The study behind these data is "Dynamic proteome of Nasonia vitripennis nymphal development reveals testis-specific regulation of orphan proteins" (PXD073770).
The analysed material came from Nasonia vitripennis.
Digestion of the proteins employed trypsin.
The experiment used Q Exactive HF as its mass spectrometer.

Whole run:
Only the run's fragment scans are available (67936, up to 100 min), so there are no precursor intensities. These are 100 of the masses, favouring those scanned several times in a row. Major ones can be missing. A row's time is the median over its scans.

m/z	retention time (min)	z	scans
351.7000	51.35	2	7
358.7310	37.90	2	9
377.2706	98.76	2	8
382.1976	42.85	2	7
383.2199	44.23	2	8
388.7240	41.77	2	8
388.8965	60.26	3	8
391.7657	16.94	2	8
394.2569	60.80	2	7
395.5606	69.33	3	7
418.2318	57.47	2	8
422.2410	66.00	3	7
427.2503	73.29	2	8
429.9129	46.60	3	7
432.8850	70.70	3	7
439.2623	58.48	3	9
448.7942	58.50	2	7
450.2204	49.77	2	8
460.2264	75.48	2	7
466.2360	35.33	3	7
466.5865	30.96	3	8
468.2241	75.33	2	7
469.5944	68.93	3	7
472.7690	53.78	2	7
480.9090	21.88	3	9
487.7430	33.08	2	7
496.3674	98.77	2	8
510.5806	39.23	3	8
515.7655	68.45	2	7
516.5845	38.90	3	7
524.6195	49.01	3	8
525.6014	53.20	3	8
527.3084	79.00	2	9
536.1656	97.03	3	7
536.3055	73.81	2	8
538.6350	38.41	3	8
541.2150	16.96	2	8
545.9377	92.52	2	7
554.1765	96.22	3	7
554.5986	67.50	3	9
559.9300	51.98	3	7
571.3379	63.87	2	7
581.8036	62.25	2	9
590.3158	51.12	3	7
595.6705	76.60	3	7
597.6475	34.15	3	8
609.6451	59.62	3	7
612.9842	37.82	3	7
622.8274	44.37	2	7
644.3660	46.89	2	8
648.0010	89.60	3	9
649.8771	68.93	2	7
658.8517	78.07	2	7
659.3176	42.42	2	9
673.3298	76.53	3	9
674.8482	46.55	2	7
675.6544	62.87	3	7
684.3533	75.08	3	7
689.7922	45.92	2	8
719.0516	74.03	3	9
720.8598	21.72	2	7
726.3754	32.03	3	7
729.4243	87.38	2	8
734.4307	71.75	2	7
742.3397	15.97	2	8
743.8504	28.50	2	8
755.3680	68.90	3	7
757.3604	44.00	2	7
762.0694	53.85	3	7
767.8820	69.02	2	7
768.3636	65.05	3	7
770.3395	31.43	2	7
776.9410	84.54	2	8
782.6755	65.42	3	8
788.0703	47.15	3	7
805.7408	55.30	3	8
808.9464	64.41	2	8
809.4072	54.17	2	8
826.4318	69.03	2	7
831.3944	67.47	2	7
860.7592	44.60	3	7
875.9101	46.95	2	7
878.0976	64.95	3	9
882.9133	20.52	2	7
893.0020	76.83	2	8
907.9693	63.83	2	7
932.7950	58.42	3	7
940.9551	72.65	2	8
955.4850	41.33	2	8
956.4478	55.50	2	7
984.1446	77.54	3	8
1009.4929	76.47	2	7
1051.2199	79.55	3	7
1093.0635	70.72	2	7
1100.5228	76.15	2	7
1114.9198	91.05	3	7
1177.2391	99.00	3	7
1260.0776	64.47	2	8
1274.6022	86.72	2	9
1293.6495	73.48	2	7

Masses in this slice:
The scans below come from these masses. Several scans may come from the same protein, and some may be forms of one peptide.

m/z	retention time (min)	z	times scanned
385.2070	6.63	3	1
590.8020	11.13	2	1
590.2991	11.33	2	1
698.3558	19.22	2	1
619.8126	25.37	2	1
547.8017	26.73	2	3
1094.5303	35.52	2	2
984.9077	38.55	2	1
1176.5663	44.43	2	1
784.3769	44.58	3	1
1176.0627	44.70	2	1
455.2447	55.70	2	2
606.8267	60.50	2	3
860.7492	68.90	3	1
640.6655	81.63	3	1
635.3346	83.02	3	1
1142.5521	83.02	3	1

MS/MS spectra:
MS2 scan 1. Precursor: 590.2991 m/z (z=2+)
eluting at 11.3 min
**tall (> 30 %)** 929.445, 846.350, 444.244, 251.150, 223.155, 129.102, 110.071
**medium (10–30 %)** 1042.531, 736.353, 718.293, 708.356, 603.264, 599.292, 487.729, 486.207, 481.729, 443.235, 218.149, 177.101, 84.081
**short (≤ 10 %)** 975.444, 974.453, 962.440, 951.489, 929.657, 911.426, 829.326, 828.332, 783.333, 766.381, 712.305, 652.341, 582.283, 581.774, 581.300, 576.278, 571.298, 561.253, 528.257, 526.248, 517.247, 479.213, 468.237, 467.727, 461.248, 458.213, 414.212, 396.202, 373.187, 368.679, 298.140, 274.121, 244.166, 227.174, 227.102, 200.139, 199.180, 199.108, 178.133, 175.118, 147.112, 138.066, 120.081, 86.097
Putative IDs: {"HIYNAHPEAK": "secure"}
Assigned peaks:
  84.08 immonium K-NH3
  86.10 immonium L/I
  110.07 immonium H
  129.10 y1-H2O
  147.11 y1
  199.11 internal PE-CO
  200.14 y2-H2O
  218.15 y2
  223.16 a2
  227.10 internal PE
  251.15 b2
  298.14 internal PEA
  368.68 b6^2
  396.20 b3-H2O
  414.21 b3
  444.24 y4
  481.73 b8^2
  486.21 internal YNAH
  517.25 b9^2
  528.26 b4
  571.30 a5
  581.30 y5
  599.29 b5
  652.34 y6
  708.36 a6
  736.35 b6
  766.38 y7
  911.43 y8-H2O
  929.45 y8
  962.44 b8
  1042.53 y9

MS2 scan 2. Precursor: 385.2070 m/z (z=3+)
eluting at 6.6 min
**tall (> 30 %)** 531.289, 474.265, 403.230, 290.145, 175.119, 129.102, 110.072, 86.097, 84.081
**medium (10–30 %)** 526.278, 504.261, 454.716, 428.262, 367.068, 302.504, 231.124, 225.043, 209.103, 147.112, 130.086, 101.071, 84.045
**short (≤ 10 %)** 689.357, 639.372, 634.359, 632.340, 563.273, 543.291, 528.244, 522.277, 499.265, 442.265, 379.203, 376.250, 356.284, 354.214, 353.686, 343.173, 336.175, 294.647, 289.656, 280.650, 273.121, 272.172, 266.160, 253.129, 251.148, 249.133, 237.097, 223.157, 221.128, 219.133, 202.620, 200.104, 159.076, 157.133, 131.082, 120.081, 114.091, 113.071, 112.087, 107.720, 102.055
Putative IDs: {"KHAQGTGAIDR": "secure"}
Assigned peaks:
  84.05 immonium Q-NH3
  84.08 immonium K-NH3
  86.10 immonium L/I
  101.07 immonium Q
  110.07 immonium H
  112.09 immonium R-NH3
  131.08 internal GT-CO
  159.08 internal GT
  175.12 y1
  200.10 internal AQ
  209.10 internal HA
  249.13 b2-NH3
  253.13 b5-NH3^2
  266.16 b2
  273.12 y2-NH3
  290.15 y2
  336.18 y7-H2O^2
  379.20 parent-H2O^3
  403.23 y3
  474.27 y4
  504.26 b5-H2O
  522.28 b5
  531.29 y5
  632.34 y6
  689.36 y7

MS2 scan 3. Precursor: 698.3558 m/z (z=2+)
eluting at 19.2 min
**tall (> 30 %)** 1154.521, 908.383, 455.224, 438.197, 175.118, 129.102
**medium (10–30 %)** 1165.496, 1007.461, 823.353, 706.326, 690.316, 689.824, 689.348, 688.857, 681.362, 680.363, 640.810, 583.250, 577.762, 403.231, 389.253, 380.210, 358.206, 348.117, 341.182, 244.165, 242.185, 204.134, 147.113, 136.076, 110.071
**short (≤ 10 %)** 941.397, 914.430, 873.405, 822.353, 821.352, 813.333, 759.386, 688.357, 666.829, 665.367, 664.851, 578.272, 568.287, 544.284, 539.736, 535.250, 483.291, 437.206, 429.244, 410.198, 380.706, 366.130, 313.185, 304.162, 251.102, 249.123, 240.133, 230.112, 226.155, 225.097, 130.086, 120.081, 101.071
Putative IDs: {"LKFVSDENC[+57.0215]KR": "secure"}
Assigned peaks:
  120.08 immonium F
  175.12 y1
  242.19 b2
  389.25 b3
  577.76 y9^2
  689.35 parent-H2O^2
  706.33 y5
  821.35 y6
  908.38 y7
  1007.46 y8
  1154.52 y9

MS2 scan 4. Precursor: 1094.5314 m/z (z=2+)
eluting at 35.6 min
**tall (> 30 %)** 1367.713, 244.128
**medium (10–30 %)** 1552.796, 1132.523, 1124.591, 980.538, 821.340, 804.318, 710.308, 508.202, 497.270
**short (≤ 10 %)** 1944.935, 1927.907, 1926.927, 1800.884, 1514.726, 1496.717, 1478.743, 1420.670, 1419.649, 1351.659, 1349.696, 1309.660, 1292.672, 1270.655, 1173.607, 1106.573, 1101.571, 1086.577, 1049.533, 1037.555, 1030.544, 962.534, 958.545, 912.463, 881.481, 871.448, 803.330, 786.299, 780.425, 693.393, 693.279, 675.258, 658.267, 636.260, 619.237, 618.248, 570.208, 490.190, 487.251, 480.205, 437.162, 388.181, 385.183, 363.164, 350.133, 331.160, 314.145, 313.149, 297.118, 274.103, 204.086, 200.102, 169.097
Putative IDs: {"SGEYAQGQPPSSKPVSTVGSPAG": "secure"}
Assigned peaks:
  169.10 internal PA
  200.10 internal AQ
  244.13 y3
  274.10 b3
  313.15 y4-H2O
  314.15 internal QGQ
  331.16 y4
  350.13 internal GEY
  363.16 internal YAQ
  385.18 internal AQGQ
  388.18 y5
  437.16 b4
  480.21 a5
  487.25 y6
  490.19 b5-H2O
  497.27 internal PPSSK
  508.20 b5
  618.25 b6-H2O
  619.24 b6-NH3
  636.26 b6
  693.28 b7
  803.33 b8-H2O
  804.32 b8-NH3
  821.34 b8
  871.45 y10
  1086.58 y12
  1173.61 y13
  1270.66 y14
  1349.70 y15-H2O
  1367.71 y15
  1478.74 y16-NH3
  1552.80 y17
  1800.88 b18
  1926.93 b20-H2O
  1927.91 b20-NH3
  1944.94 b20

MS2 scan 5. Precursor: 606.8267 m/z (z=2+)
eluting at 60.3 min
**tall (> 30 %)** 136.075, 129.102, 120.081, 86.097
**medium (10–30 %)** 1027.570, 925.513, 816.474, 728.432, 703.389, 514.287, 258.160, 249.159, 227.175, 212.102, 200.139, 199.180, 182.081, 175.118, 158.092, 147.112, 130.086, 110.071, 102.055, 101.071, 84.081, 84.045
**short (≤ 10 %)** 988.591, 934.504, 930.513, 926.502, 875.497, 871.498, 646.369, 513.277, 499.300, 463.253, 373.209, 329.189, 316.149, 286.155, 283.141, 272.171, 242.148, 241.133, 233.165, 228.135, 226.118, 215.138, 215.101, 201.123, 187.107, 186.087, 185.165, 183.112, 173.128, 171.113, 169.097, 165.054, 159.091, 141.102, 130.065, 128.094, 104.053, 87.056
Putative IDs: {"NAPNLGFGIGPR": "secure"}
Assigned peaks:
  86.10 immonium L/I
  87.06 a1
  120.08 immonium F
  158.09 a2
  175.12 y1
  186.09 b2
  228.14 internal GIG
  272.17 y2
  283.14 b3
  329.19 y3
  499.30 y5
  514.29 y10^2
  646.37 y6
  703.39 y7
  816.47 y8
  930.51 y9
  1027.57 y10

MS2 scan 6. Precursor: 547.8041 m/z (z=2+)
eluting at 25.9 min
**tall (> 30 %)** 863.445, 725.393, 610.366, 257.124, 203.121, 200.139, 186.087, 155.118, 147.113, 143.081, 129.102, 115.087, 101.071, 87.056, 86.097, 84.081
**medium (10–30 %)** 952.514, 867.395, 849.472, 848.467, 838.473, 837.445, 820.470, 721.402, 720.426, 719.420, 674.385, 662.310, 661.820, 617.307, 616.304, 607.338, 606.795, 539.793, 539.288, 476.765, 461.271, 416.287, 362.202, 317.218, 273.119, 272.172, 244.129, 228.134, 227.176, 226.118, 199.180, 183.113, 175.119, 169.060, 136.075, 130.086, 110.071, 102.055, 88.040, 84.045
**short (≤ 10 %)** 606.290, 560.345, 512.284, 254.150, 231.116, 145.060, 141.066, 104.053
Putative IDs: {"AANLDGHVGLK": "secure"}
Assigned peaks:
  84.08 immonium K-NH3
  86.10 immonium L/I
  87.06 immonium N
  88.04 immonium D
  110.07 immonium H
  115.09 a2
  129.10 y1-H2O
  130.09 y1-NH3
  143.08 b2
  147.11 y1
  257.12 b3
  317.22 y3
  416.29 y4
  476.77 y9^2
  512.28 y10^2
  539.29 parent-NH3^2
  539.79 parent-NH3^2 isotope
  610.37 y6
  725.39 y7
  820.47 y8-H2O
  838.47 y8
  952.51 y9

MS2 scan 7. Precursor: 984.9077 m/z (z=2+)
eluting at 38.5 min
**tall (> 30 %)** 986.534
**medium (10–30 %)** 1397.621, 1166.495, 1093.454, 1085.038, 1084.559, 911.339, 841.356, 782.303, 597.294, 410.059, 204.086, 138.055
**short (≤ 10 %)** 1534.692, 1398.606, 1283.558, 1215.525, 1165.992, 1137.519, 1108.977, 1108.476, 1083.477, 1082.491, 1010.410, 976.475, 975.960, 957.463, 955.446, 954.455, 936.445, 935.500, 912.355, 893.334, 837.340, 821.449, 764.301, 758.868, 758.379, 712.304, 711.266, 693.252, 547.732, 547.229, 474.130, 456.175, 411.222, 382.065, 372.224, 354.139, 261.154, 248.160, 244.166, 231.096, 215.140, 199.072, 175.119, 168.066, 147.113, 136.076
Putative IDs: no reliable match

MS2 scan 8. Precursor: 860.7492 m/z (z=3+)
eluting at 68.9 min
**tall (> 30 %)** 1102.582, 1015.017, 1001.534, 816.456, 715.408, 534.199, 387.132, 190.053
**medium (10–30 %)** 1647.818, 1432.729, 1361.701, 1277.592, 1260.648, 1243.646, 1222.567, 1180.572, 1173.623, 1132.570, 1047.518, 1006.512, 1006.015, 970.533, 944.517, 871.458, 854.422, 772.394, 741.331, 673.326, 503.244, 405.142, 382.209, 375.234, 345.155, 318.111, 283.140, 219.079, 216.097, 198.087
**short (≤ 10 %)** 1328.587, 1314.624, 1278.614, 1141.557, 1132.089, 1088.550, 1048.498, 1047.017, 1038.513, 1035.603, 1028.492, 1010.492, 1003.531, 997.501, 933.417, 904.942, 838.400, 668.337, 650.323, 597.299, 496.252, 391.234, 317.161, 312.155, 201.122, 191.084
Putative IDs: {"[+42.0106]-M[+15.9949]QSFPGQVNTATSATGQTPGSVSIR": "secure"}
Assigned peaks:
  190.05 b1
  198.09 internal QS-H2O
  201.12 internal SI
  216.10 internal QS
  283.14 internal PGQ
  318.11 b2
  375.23 y3
  382.21 internal PGQV
  387.13 b3-H2O
  405.14 b3
  496.25 internal PGQVN
  534.20 b4-H2O
  597.30 internal PGQVNT
  715.41 y7
  816.46 y8
  933.42 b8
  944.52 y9
  1001.53 y10
  1006.02 y21-H2O^2
  1006.51 y21-NH3^2
  1015.02 y21^2
  1088.55 y22^2
  1102.58 y11
  1173.62 y12
  1260.65 y13
  1361.70 y14
  1432.73 y15
  1647.82 y17

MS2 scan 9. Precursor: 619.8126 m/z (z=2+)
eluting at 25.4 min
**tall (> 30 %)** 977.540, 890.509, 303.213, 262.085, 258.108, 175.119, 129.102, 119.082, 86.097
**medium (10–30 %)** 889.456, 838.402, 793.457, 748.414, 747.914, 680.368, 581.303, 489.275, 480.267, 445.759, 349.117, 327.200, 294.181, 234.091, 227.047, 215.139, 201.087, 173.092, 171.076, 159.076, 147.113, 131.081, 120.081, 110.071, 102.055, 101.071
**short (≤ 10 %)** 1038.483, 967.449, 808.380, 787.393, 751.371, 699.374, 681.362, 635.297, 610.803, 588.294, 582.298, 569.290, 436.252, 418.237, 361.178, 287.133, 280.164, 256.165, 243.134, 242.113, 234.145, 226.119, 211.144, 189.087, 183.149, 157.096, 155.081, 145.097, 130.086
Putative IDs: {"TC[+57.0215]SPLVYDKR": "secure"}
Assigned peaks:
  86.10 immonium L/I
  175.12 y1
  183.15 internal PL-CO
  211.14 internal PL
  234.09 a2
  262.09 b2
  303.21 y2
  349.12 b3
  418.24 y3
  445.76 y7^2
  480.27 y8-H2O^2
  489.28 y8^2
  569.29 y9^2
  581.30 y4
  610.80 parent-H2O^2
  680.37 y5
  793.46 y6
  890.51 y7
  977.54 y8

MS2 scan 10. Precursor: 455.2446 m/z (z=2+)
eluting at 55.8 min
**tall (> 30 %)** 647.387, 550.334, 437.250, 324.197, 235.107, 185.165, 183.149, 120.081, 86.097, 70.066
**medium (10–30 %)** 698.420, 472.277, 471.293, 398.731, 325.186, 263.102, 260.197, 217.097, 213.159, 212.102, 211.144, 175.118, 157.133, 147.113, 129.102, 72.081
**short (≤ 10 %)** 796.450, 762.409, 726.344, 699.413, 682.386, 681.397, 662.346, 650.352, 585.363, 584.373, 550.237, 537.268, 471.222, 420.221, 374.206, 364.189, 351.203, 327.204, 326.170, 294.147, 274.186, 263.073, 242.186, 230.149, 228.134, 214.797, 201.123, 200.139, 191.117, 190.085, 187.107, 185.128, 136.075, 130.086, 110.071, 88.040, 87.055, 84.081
Putative IDs: {"FDPLYVR": "secure"}
Assigned peaks:
  70.07 immonium P
  72.08 immonium V
  86.10 immonium L/I
  88.04 immonium D
  120.08 immonium F
  136.08 immonium Y
  175.12 y1
  183.15 internal PL-CO
  211.14 internal PL
  235.11 a2
  263.10 b2
  274.19 y2
  324.20 y5^2
  326.17 internal DPL
  374.21 internal PLY
  420.22 y3-NH3
  437.25 y3
  550.33 y4
  647.39 y5
  762.41 y6
Probable co-eluting peptide: VLNLPNIK [z=2] - y1 147.11, b2 213.16, y2 260.20, b3 327.20, y4 471.29, y5 584.37, y6 698.42

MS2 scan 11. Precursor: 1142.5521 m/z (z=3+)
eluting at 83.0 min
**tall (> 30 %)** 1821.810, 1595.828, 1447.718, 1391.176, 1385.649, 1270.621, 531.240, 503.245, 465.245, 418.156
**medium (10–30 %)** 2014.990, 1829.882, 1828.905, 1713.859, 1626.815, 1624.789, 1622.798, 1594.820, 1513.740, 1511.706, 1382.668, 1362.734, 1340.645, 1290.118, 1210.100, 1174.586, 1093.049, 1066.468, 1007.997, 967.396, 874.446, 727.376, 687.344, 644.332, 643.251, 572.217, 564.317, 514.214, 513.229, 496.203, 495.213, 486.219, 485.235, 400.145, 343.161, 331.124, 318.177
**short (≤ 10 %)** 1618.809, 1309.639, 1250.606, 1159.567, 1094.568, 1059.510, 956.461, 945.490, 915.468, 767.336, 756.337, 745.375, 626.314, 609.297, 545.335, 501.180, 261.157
Putative IDs: {"STNDIITTC[+57.0215]AYGISVDSLKDPNNAFYVFGNK with an M+1 precursor": "secure"}
Assigned peaks:
  261.16 y2
  318.18 y3
  331.12 internal TND
  343.16 internal NDI
  400.15 b4-H2O
  418.16 b4
  465.25 y4
  503.25 a5
  513.23 b5-H2O
  514.21 b5-NH3
  531.24 b5
  564.32 y5
  626.31 b6-H2O
  644.33 b6
  727.38 y6
  745.38 b7
  874.45 y7
  945.49 y8
  1008.00 y18^2
  1059.51 y9
  1093.05 y20^2
  1174.59 y21^2
  1210.10 y22^2
  1270.62 y11
  1290.12 y23^2
  1340.65 y24^2
  1382.67 y25-NH3^2
  1385.65 y12
  1391.18 y25^2
  1447.72 y26^2
  1513.74 y13
  1618.81 y29^2
  1626.82 y14
  1713.86 y15
  1828.91 y16
  2014.99 y18

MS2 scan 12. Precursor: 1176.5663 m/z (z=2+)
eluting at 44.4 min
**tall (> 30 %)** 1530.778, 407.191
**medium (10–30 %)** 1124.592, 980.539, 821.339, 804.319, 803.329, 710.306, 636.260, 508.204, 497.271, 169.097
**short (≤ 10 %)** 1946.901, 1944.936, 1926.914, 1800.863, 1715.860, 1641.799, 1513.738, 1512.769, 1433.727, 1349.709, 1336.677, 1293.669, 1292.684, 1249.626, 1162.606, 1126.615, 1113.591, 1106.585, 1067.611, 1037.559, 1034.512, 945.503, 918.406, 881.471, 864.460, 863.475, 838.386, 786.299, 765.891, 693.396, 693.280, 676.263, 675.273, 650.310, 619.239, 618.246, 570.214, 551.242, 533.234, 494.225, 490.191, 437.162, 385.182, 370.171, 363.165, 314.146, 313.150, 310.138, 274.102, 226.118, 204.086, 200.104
Putative IDs: {"SGEYAQGQPPSSKPVSTVGSPAGY with an M+1 precursor": "secure"}
Assigned peaks:
  169.10 internal PA
  200.10 internal AQ
  226.12 internal QP
  274.10 b3
  310.14 y3
  313.15 internal GSPA
  314.15 internal QGQ
  363.17 internal YAQ
  385.18 internal AQGQ
  407.19 y4
  437.16 b4
  490.19 b5-H2O
  494.23 y5
  497.27 internal PPSSK
  508.20 b5
  533.23 y6-H2O
  551.24 y6
  618.25 b6-H2O
  619.24 b6-NH3
  636.26 b6
  650.31 y7
  675.27 b7-H2O
  676.26 b7-NH3
  693.28 b7
  765.89 y16^2
  803.33 b8-H2O
  804.32 b8-NH3
  821.34 b8
  838.39 y9
  918.41 b9
  1034.51 y11
  1162.61 y12
  1249.63 y13
  1336.68 y14
  1433.73 y15
  1512.77 y16-H2O
  1513.74 b15
  1530.78 y16
  1641.80 y17-NH3
  1715.86 y18
  1800.86 b18
  1926.91 b20-H2O
  1944.94 b20

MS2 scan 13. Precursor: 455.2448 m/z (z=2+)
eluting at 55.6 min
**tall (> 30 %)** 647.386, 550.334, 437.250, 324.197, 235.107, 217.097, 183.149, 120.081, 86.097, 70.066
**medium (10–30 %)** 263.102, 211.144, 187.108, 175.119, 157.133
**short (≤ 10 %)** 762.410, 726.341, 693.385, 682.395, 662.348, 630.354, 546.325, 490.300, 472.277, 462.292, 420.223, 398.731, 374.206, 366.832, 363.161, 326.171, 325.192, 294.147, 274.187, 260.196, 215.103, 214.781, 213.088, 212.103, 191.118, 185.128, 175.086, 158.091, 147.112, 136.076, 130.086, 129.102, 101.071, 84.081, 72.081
Same precursor as scan 10 and at about the same time. The peaks in common include that scan's b2, y1, y2, y3, y4, y5, y5^2 and y6.
Putative IDs: {"FDPLYVR": "secure"}
Assigned peaks:
  70.07 immonium P
  72.08 immonium V
  86.10 immonium L/I
  120.08 immonium F
  136.08 immonium Y
  158.09 y1-NH3
  175.12 y1
  183.15 internal PL-CO
  211.14 internal PL
  213.09 internal DP
  235.11 a2
  263.10 b2
  274.19 y2
  324.20 y5^2
  326.17 internal DPL
  374.21 internal PLY
  420.22 y3-NH3
  437.25 y3
  550.33 y4
  630.35 y5-NH3
  647.39 y5
  762.41 y6

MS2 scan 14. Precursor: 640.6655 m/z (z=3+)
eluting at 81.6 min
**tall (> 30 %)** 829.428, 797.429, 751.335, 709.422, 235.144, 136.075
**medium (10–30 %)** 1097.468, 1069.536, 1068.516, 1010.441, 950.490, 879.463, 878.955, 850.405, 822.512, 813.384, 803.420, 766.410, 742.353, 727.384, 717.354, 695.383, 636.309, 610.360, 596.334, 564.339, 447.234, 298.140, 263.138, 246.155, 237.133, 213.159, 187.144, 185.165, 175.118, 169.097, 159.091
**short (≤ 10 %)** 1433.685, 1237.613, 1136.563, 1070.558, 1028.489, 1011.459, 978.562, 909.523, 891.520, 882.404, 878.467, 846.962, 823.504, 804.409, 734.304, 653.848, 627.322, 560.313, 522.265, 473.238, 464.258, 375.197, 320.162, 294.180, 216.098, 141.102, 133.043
Putative IDs: {"YVGFFDFGSRPVIM[+15.9949]LR": "probable"}
Assigned peaks:
  136.08 immonium Y
  175.12 y1
  235.14 a2
  263.14 b2
  320.16 b3
  564.34 y10-CH4SO^2
  596.33 y10^2
  653.85 y11^2
  695.38 y12-CH4SO^2
  727.38 y12^2
  797.43 y14-CH4SO^2
  829.43 y14^2
  846.96 y15-CH4SO^2
  878.96 y15^2
  879.46 y15^2 isotope
Probable co-eluting peptide: KGPVDLVLSC[+57.0215]VDNFEAR [z=3] - y2 246.16, y3 375.20, y4 522.27, y5 636.31, b7 709.42, y6 751.34, y7 850.41, y9 1097.47

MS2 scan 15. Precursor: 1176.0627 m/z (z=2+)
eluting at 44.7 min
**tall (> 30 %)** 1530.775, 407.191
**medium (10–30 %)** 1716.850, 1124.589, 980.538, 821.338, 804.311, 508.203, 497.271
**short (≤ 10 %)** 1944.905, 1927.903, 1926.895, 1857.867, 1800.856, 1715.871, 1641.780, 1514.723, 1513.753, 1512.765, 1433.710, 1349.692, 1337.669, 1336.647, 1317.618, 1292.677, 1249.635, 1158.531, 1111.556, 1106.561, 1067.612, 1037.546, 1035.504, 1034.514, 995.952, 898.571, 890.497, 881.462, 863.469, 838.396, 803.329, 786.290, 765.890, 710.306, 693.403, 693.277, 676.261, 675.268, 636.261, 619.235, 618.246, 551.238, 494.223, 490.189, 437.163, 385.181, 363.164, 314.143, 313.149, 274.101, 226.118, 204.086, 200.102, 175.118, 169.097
Relative to scan 4, the neutral mass is about 163.06 Da heavier. The peaks in common include scan 4's b3, b4, b5, b6, b7, b8, b18 and b20. Moved by the same mass: that scan's y3 to 407.19 (y4 here), y4 to 494.22 (y5 here), y5 to 551.24 (y6 here), y10 to 1034.51 (y11 here), y12 to 1249.64 (y13 here).
Putative IDs: {"SGEYAQGQPPSSKPVSTVGSPAGY": "secure"}
Assigned peaks:
  169.10 internal PA
  200.10 internal AQ
  226.12 internal QP
  274.10 b3
  313.15 internal GSPA
  314.14 internal QGQ
  363.16 internal YAQ
  385.18 internal AQGQ
  407.19 y4
  437.16 b4
  490.19 b5-H2O
  494.22 y5
  497.27 internal PPSSK
  508.20 b5
  551.24 y6
  618.25 b6-H2O
  619.24 b6-NH3
  636.26 b6
  675.27 b7-H2O
  676.26 b7-NH3
  693.28 b7
  765.89 y16^2
  803.33 b8-H2O
  804.31 b8-NH3
  821.34 b8
  838.40 y9
  1034.51 y11
  1249.64 y13
  1317.62 b13
  1336.65 y14
  1433.71 y15
  1512.77 y16-H2O
  1513.75 b15
  1530.78 y16
  1641.78 y17-NH3
  1715.87 y18
  1800.86 b18
  1857.87 b19
  1926.90 b20-H2O
  1927.90 b20-NH3
  1944.91 b20

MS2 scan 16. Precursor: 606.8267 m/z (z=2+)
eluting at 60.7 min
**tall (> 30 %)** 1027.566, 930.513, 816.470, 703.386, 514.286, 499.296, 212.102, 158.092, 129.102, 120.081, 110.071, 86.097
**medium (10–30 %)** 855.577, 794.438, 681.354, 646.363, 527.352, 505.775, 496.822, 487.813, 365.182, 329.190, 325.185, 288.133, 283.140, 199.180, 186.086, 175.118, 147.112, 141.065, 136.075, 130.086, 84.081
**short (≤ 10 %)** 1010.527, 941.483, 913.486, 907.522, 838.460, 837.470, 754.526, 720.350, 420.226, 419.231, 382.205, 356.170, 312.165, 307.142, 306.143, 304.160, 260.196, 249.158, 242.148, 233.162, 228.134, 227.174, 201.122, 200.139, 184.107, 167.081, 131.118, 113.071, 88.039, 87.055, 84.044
The same precursor as scan 5 and at about the same time. The peaks in common include that scan's y3, y5, y6, y7, y8, y9, y10 and y10^2.
Putative IDs: {"NAPNLGFGIGPR": "secure"}
Assigned peaks:
  86.10 immonium L/I
  87.06 a1
  120.08 immonium F
  158.09 a2
  175.12 y1
  184.11 internal PN-CO
  186.09 b2
  200.14 internal NL-CO
  212.10 internal PN
  228.13 internal NL
  283.14 b3
  312.17 y3-NH3
  325.19 internal PNL
  329.19 y3
  382.21 internal PNLG
  499.30 y5
  505.78 y10-NH3^2
  514.29 y10^2
  646.36 y6
  703.39 y7
  816.47 y8
  913.49 y9-NH3
  930.51 y9
  941.48 b10
  1027.57 y10

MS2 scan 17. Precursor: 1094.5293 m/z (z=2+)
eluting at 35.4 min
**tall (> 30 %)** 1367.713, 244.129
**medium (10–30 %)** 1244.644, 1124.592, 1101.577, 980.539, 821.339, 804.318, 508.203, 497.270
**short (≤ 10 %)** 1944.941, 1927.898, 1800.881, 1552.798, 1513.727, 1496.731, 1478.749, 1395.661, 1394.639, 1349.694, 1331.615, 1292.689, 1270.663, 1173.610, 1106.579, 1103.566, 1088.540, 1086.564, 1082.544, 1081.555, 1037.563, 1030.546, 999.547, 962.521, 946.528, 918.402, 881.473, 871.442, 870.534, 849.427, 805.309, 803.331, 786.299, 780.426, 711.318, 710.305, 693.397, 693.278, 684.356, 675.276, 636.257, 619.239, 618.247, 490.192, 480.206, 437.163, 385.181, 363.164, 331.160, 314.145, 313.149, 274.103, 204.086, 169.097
The same precursor as scan 4 and at about the same time. Recurring here: scan 4's y3, y4, y10, y12, y13, y14, y15 and y17.
Putative IDs: {"SGEYAQGQPPSSKPVSTVGSPAG": "secure"}
Assigned peaks:
  169.10 internal PA
  244.13 y3
  274.10 b3
  313.15 y4-H2O
  314.15 internal QGQ
  331.16 y4
  363.16 internal YAQ
  385.18 internal AQGQ
  437.16 b4
  480.21 a5
  490.19 b5-H2O
  497.27 internal PPSSK
  508.20 b5
  618.25 b6-H2O
  619.24 b6-NH3
  636.26 b6
  675.28 b7-H2O
  684.36 y15^2
  693.28 b7
  803.33 b8-H2O
  804.32 b8-NH3
  821.34 b8
  871.44 y10
  918.40 b9
  999.55 y11
  1086.56 y12
  1173.61 y13
  1270.66 y14
  1349.69 y15-H2O
  1367.71 y15
  1478.75 y16-NH3
  1513.73 b15
  1552.80 y17
  1800.88 b18
  1927.90 b20-NH3
  1944.94 b20

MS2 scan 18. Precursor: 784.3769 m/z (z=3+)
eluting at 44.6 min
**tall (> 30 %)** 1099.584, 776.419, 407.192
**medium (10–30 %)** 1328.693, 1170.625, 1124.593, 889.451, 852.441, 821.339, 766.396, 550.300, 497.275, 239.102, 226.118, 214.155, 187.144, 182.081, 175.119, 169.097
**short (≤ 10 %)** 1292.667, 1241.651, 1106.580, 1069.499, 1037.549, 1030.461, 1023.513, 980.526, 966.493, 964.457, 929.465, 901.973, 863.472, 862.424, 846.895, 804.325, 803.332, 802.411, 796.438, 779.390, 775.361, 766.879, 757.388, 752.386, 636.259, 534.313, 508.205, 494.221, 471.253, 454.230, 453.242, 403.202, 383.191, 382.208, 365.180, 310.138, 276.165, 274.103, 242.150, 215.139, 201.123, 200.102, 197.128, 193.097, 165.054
The same neutral mass as scan 15, at another charge and at about the same time. The peaks in common include that scan's b3, b5, b6, b8, y4 and y5.
Putative IDs: {"SGEYAQGQPPSSKPVSTVGSPAGY": "probable"}
Assigned peaks:
  182.08 y1
  226.12 internal PAG
  239.10 y2
  274.10 b3
  310.14 y3
  407.19 y4
  494.22 y5
  508.21 b5
  636.26 b6
  803.33 b8-H2O
  821.34 b8
  964.46 b20-NH3^2

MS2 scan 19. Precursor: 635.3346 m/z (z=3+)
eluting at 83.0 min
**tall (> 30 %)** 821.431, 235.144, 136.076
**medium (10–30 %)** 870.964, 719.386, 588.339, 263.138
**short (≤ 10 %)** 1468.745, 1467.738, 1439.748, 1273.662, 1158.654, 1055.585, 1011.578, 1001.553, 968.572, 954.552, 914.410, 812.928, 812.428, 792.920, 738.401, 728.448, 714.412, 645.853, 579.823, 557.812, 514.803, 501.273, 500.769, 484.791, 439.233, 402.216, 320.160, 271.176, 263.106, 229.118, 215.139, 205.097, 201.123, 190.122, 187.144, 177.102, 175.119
Against scan 14, this peptide measures about 15.99 Da lighter. Shared peaks include that scan's b2, b3 and y1. Shifted by that mass, divided by the ion's charge: that scan's y10^2 to 588.34, y11^2 to 645.85, y12^2 to 719.39, y14^2 to 821.43, y15^2 to 870.96.
Putative IDs: {"YVGFFDFGSRPVIMLR": "secure"}
Assigned peaks:
  136.08 immonium Y
  175.12 y1
  177.10 internal GF-CO
  205.10 internal GF
  235.14 a2
  263.14 b2
  271.18 y2-NH3
  320.16 b3
  402.22 y3-NH3
  514.80 y9^2
  579.82 y10-NH3^2
  588.34 y10^2
  645.85 y11^2
  719.39 y12^2
  728.45 y6
  792.92 y13^2
  812.43 y14-H2O^2
  812.93 y14-H2O^2 isotope
  821.43 y14^2
  870.96 y15^2
  954.55 y8-NH3
  1011.58 y9-NH3
  1158.65 y10-NH3
  1273.66 y11-NH3
  1467.74 b13-H2O
  1468.75 b13-H2O isotope

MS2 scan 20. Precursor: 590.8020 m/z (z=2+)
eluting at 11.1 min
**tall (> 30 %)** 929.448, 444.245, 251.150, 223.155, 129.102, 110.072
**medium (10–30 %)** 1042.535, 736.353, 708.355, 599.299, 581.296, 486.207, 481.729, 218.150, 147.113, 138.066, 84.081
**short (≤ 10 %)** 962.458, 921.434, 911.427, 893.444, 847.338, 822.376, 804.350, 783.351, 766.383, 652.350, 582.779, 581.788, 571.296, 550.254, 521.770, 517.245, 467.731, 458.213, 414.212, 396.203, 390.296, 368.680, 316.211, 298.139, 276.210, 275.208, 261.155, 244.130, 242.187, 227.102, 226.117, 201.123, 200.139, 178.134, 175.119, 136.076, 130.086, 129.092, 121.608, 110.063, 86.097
Putative IDs: {"HIYNAHPEAK with an M+1 precursor": "secure"}
Assigned peaks:
  84.08 immonium K-NH3
  86.10 immonium L/I
  110.07 immonium H
  129.10 y1-H2O
  130.09 y1-NH3
  136.08 immonium Y
  147.11 y1
  200.14 y2-H2O
  201.12 y2-NH3
  218.15 y2
  223.16 a2
  227.10 internal PE
  251.15 b2
  298.14 internal PEA
  368.68 b6^2
  396.20 b3-H2O
  414.21 b3
  444.25 y4
  481.73 b8^2
  486.21 internal YNAH
  517.25 b9^2
  521.77 y9^2
  571.30 a5
  581.79 parent-NH3^2
  599.30 b5
  652.35 y6
  708.36 a6
  736.35 b6
  766.38 y7
  911.43 y8-H2O
  929.45 y8
  962.46 b8
  1042.54 y9

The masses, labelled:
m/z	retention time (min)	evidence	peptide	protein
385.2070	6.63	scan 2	KHAQGTGAIDR	Cytochrome P450 (A0A7M6UP79)
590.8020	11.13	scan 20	HIYNAHPEAK with an M+1 precursor	Cytochrome P450 (A0A7M6UP79)
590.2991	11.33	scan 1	HIYNAHPEAK	Cytochrome P450 (A0A7M6UP79)
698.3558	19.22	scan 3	LKFVSDENC[+57.0215]KR	Cytochrome P450 (A0A7M6UP79)
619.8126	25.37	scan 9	TC[+57.0215]SPLVYDKR	Cytochrome P450 (A0A7M6UP79)
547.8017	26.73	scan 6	AANLDGHVGLK	Cytochrome P450 (A0A7M6UP79)
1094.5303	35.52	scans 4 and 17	SGEYAQGQPPSSKPVSTVGSPAG	MARVEL domain-containing protein (A0A7M7LJ34)
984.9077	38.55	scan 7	not assigned	-
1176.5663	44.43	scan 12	SGEYAQGQPPSSKPVSTVGSPAGY with an M+1 precursor	MARVEL domain-containing protein (A0A7M7LJ34)
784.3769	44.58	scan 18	SGEYAQGQPPSSKPVSTVGSPAGY	MARVEL domain-containing protein (A0A7M7LJ34)
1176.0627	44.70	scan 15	SGEYAQGQPPSSKPVSTVGSPAGY	MARVEL domain-containing protein (A0A7M7LJ34)
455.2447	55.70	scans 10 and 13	FDPLYVR	MARVEL domain-containing protein (A0A7M7LJ34)
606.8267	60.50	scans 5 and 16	NAPNLGFGIGPR	Cytochrome P450 (A0A7M6UP79)
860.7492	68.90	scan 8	[+42.0106]-M[+15.9949]QSFPGQVNTATSATGQTPGSVSIR	MARVEL domain-containing protein (A0A7M7LJ34)
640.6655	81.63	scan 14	YVGFFDFGSRPVIM[+15.9949]LR	Cytochrome P450 (A0A7M6UP79)
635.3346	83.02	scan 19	YVGFFDFGSRPVIMLR	Cytochrome P450 (A0A7M6UP79)
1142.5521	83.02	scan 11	STNDIITTC[+57.0215]AYGISVDSLKDPNNAFYVFGNK with an M+1 precursor	Cytochrome P450 (A0A7M6UP79)

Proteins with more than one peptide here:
- Scans 1, 2, 3, 5, 6, 9, 11, 14, 16, 19 and 20: 8 peptides of Cytochrome P450 (100117544, A0A7M6UP79). These scans cover residues 60-85, 182-223, 239-249, 364-374, 434-445 and 476-485 of its 503 residues.
- Scans 4, 8, 10, 12, 13, 15, 17 and 18: 4 peptides of MARVEL domain-containing protein (100117721, A0A7M7LJ34). These scans cover residues 1-32 and 156-179 of its 179 residues.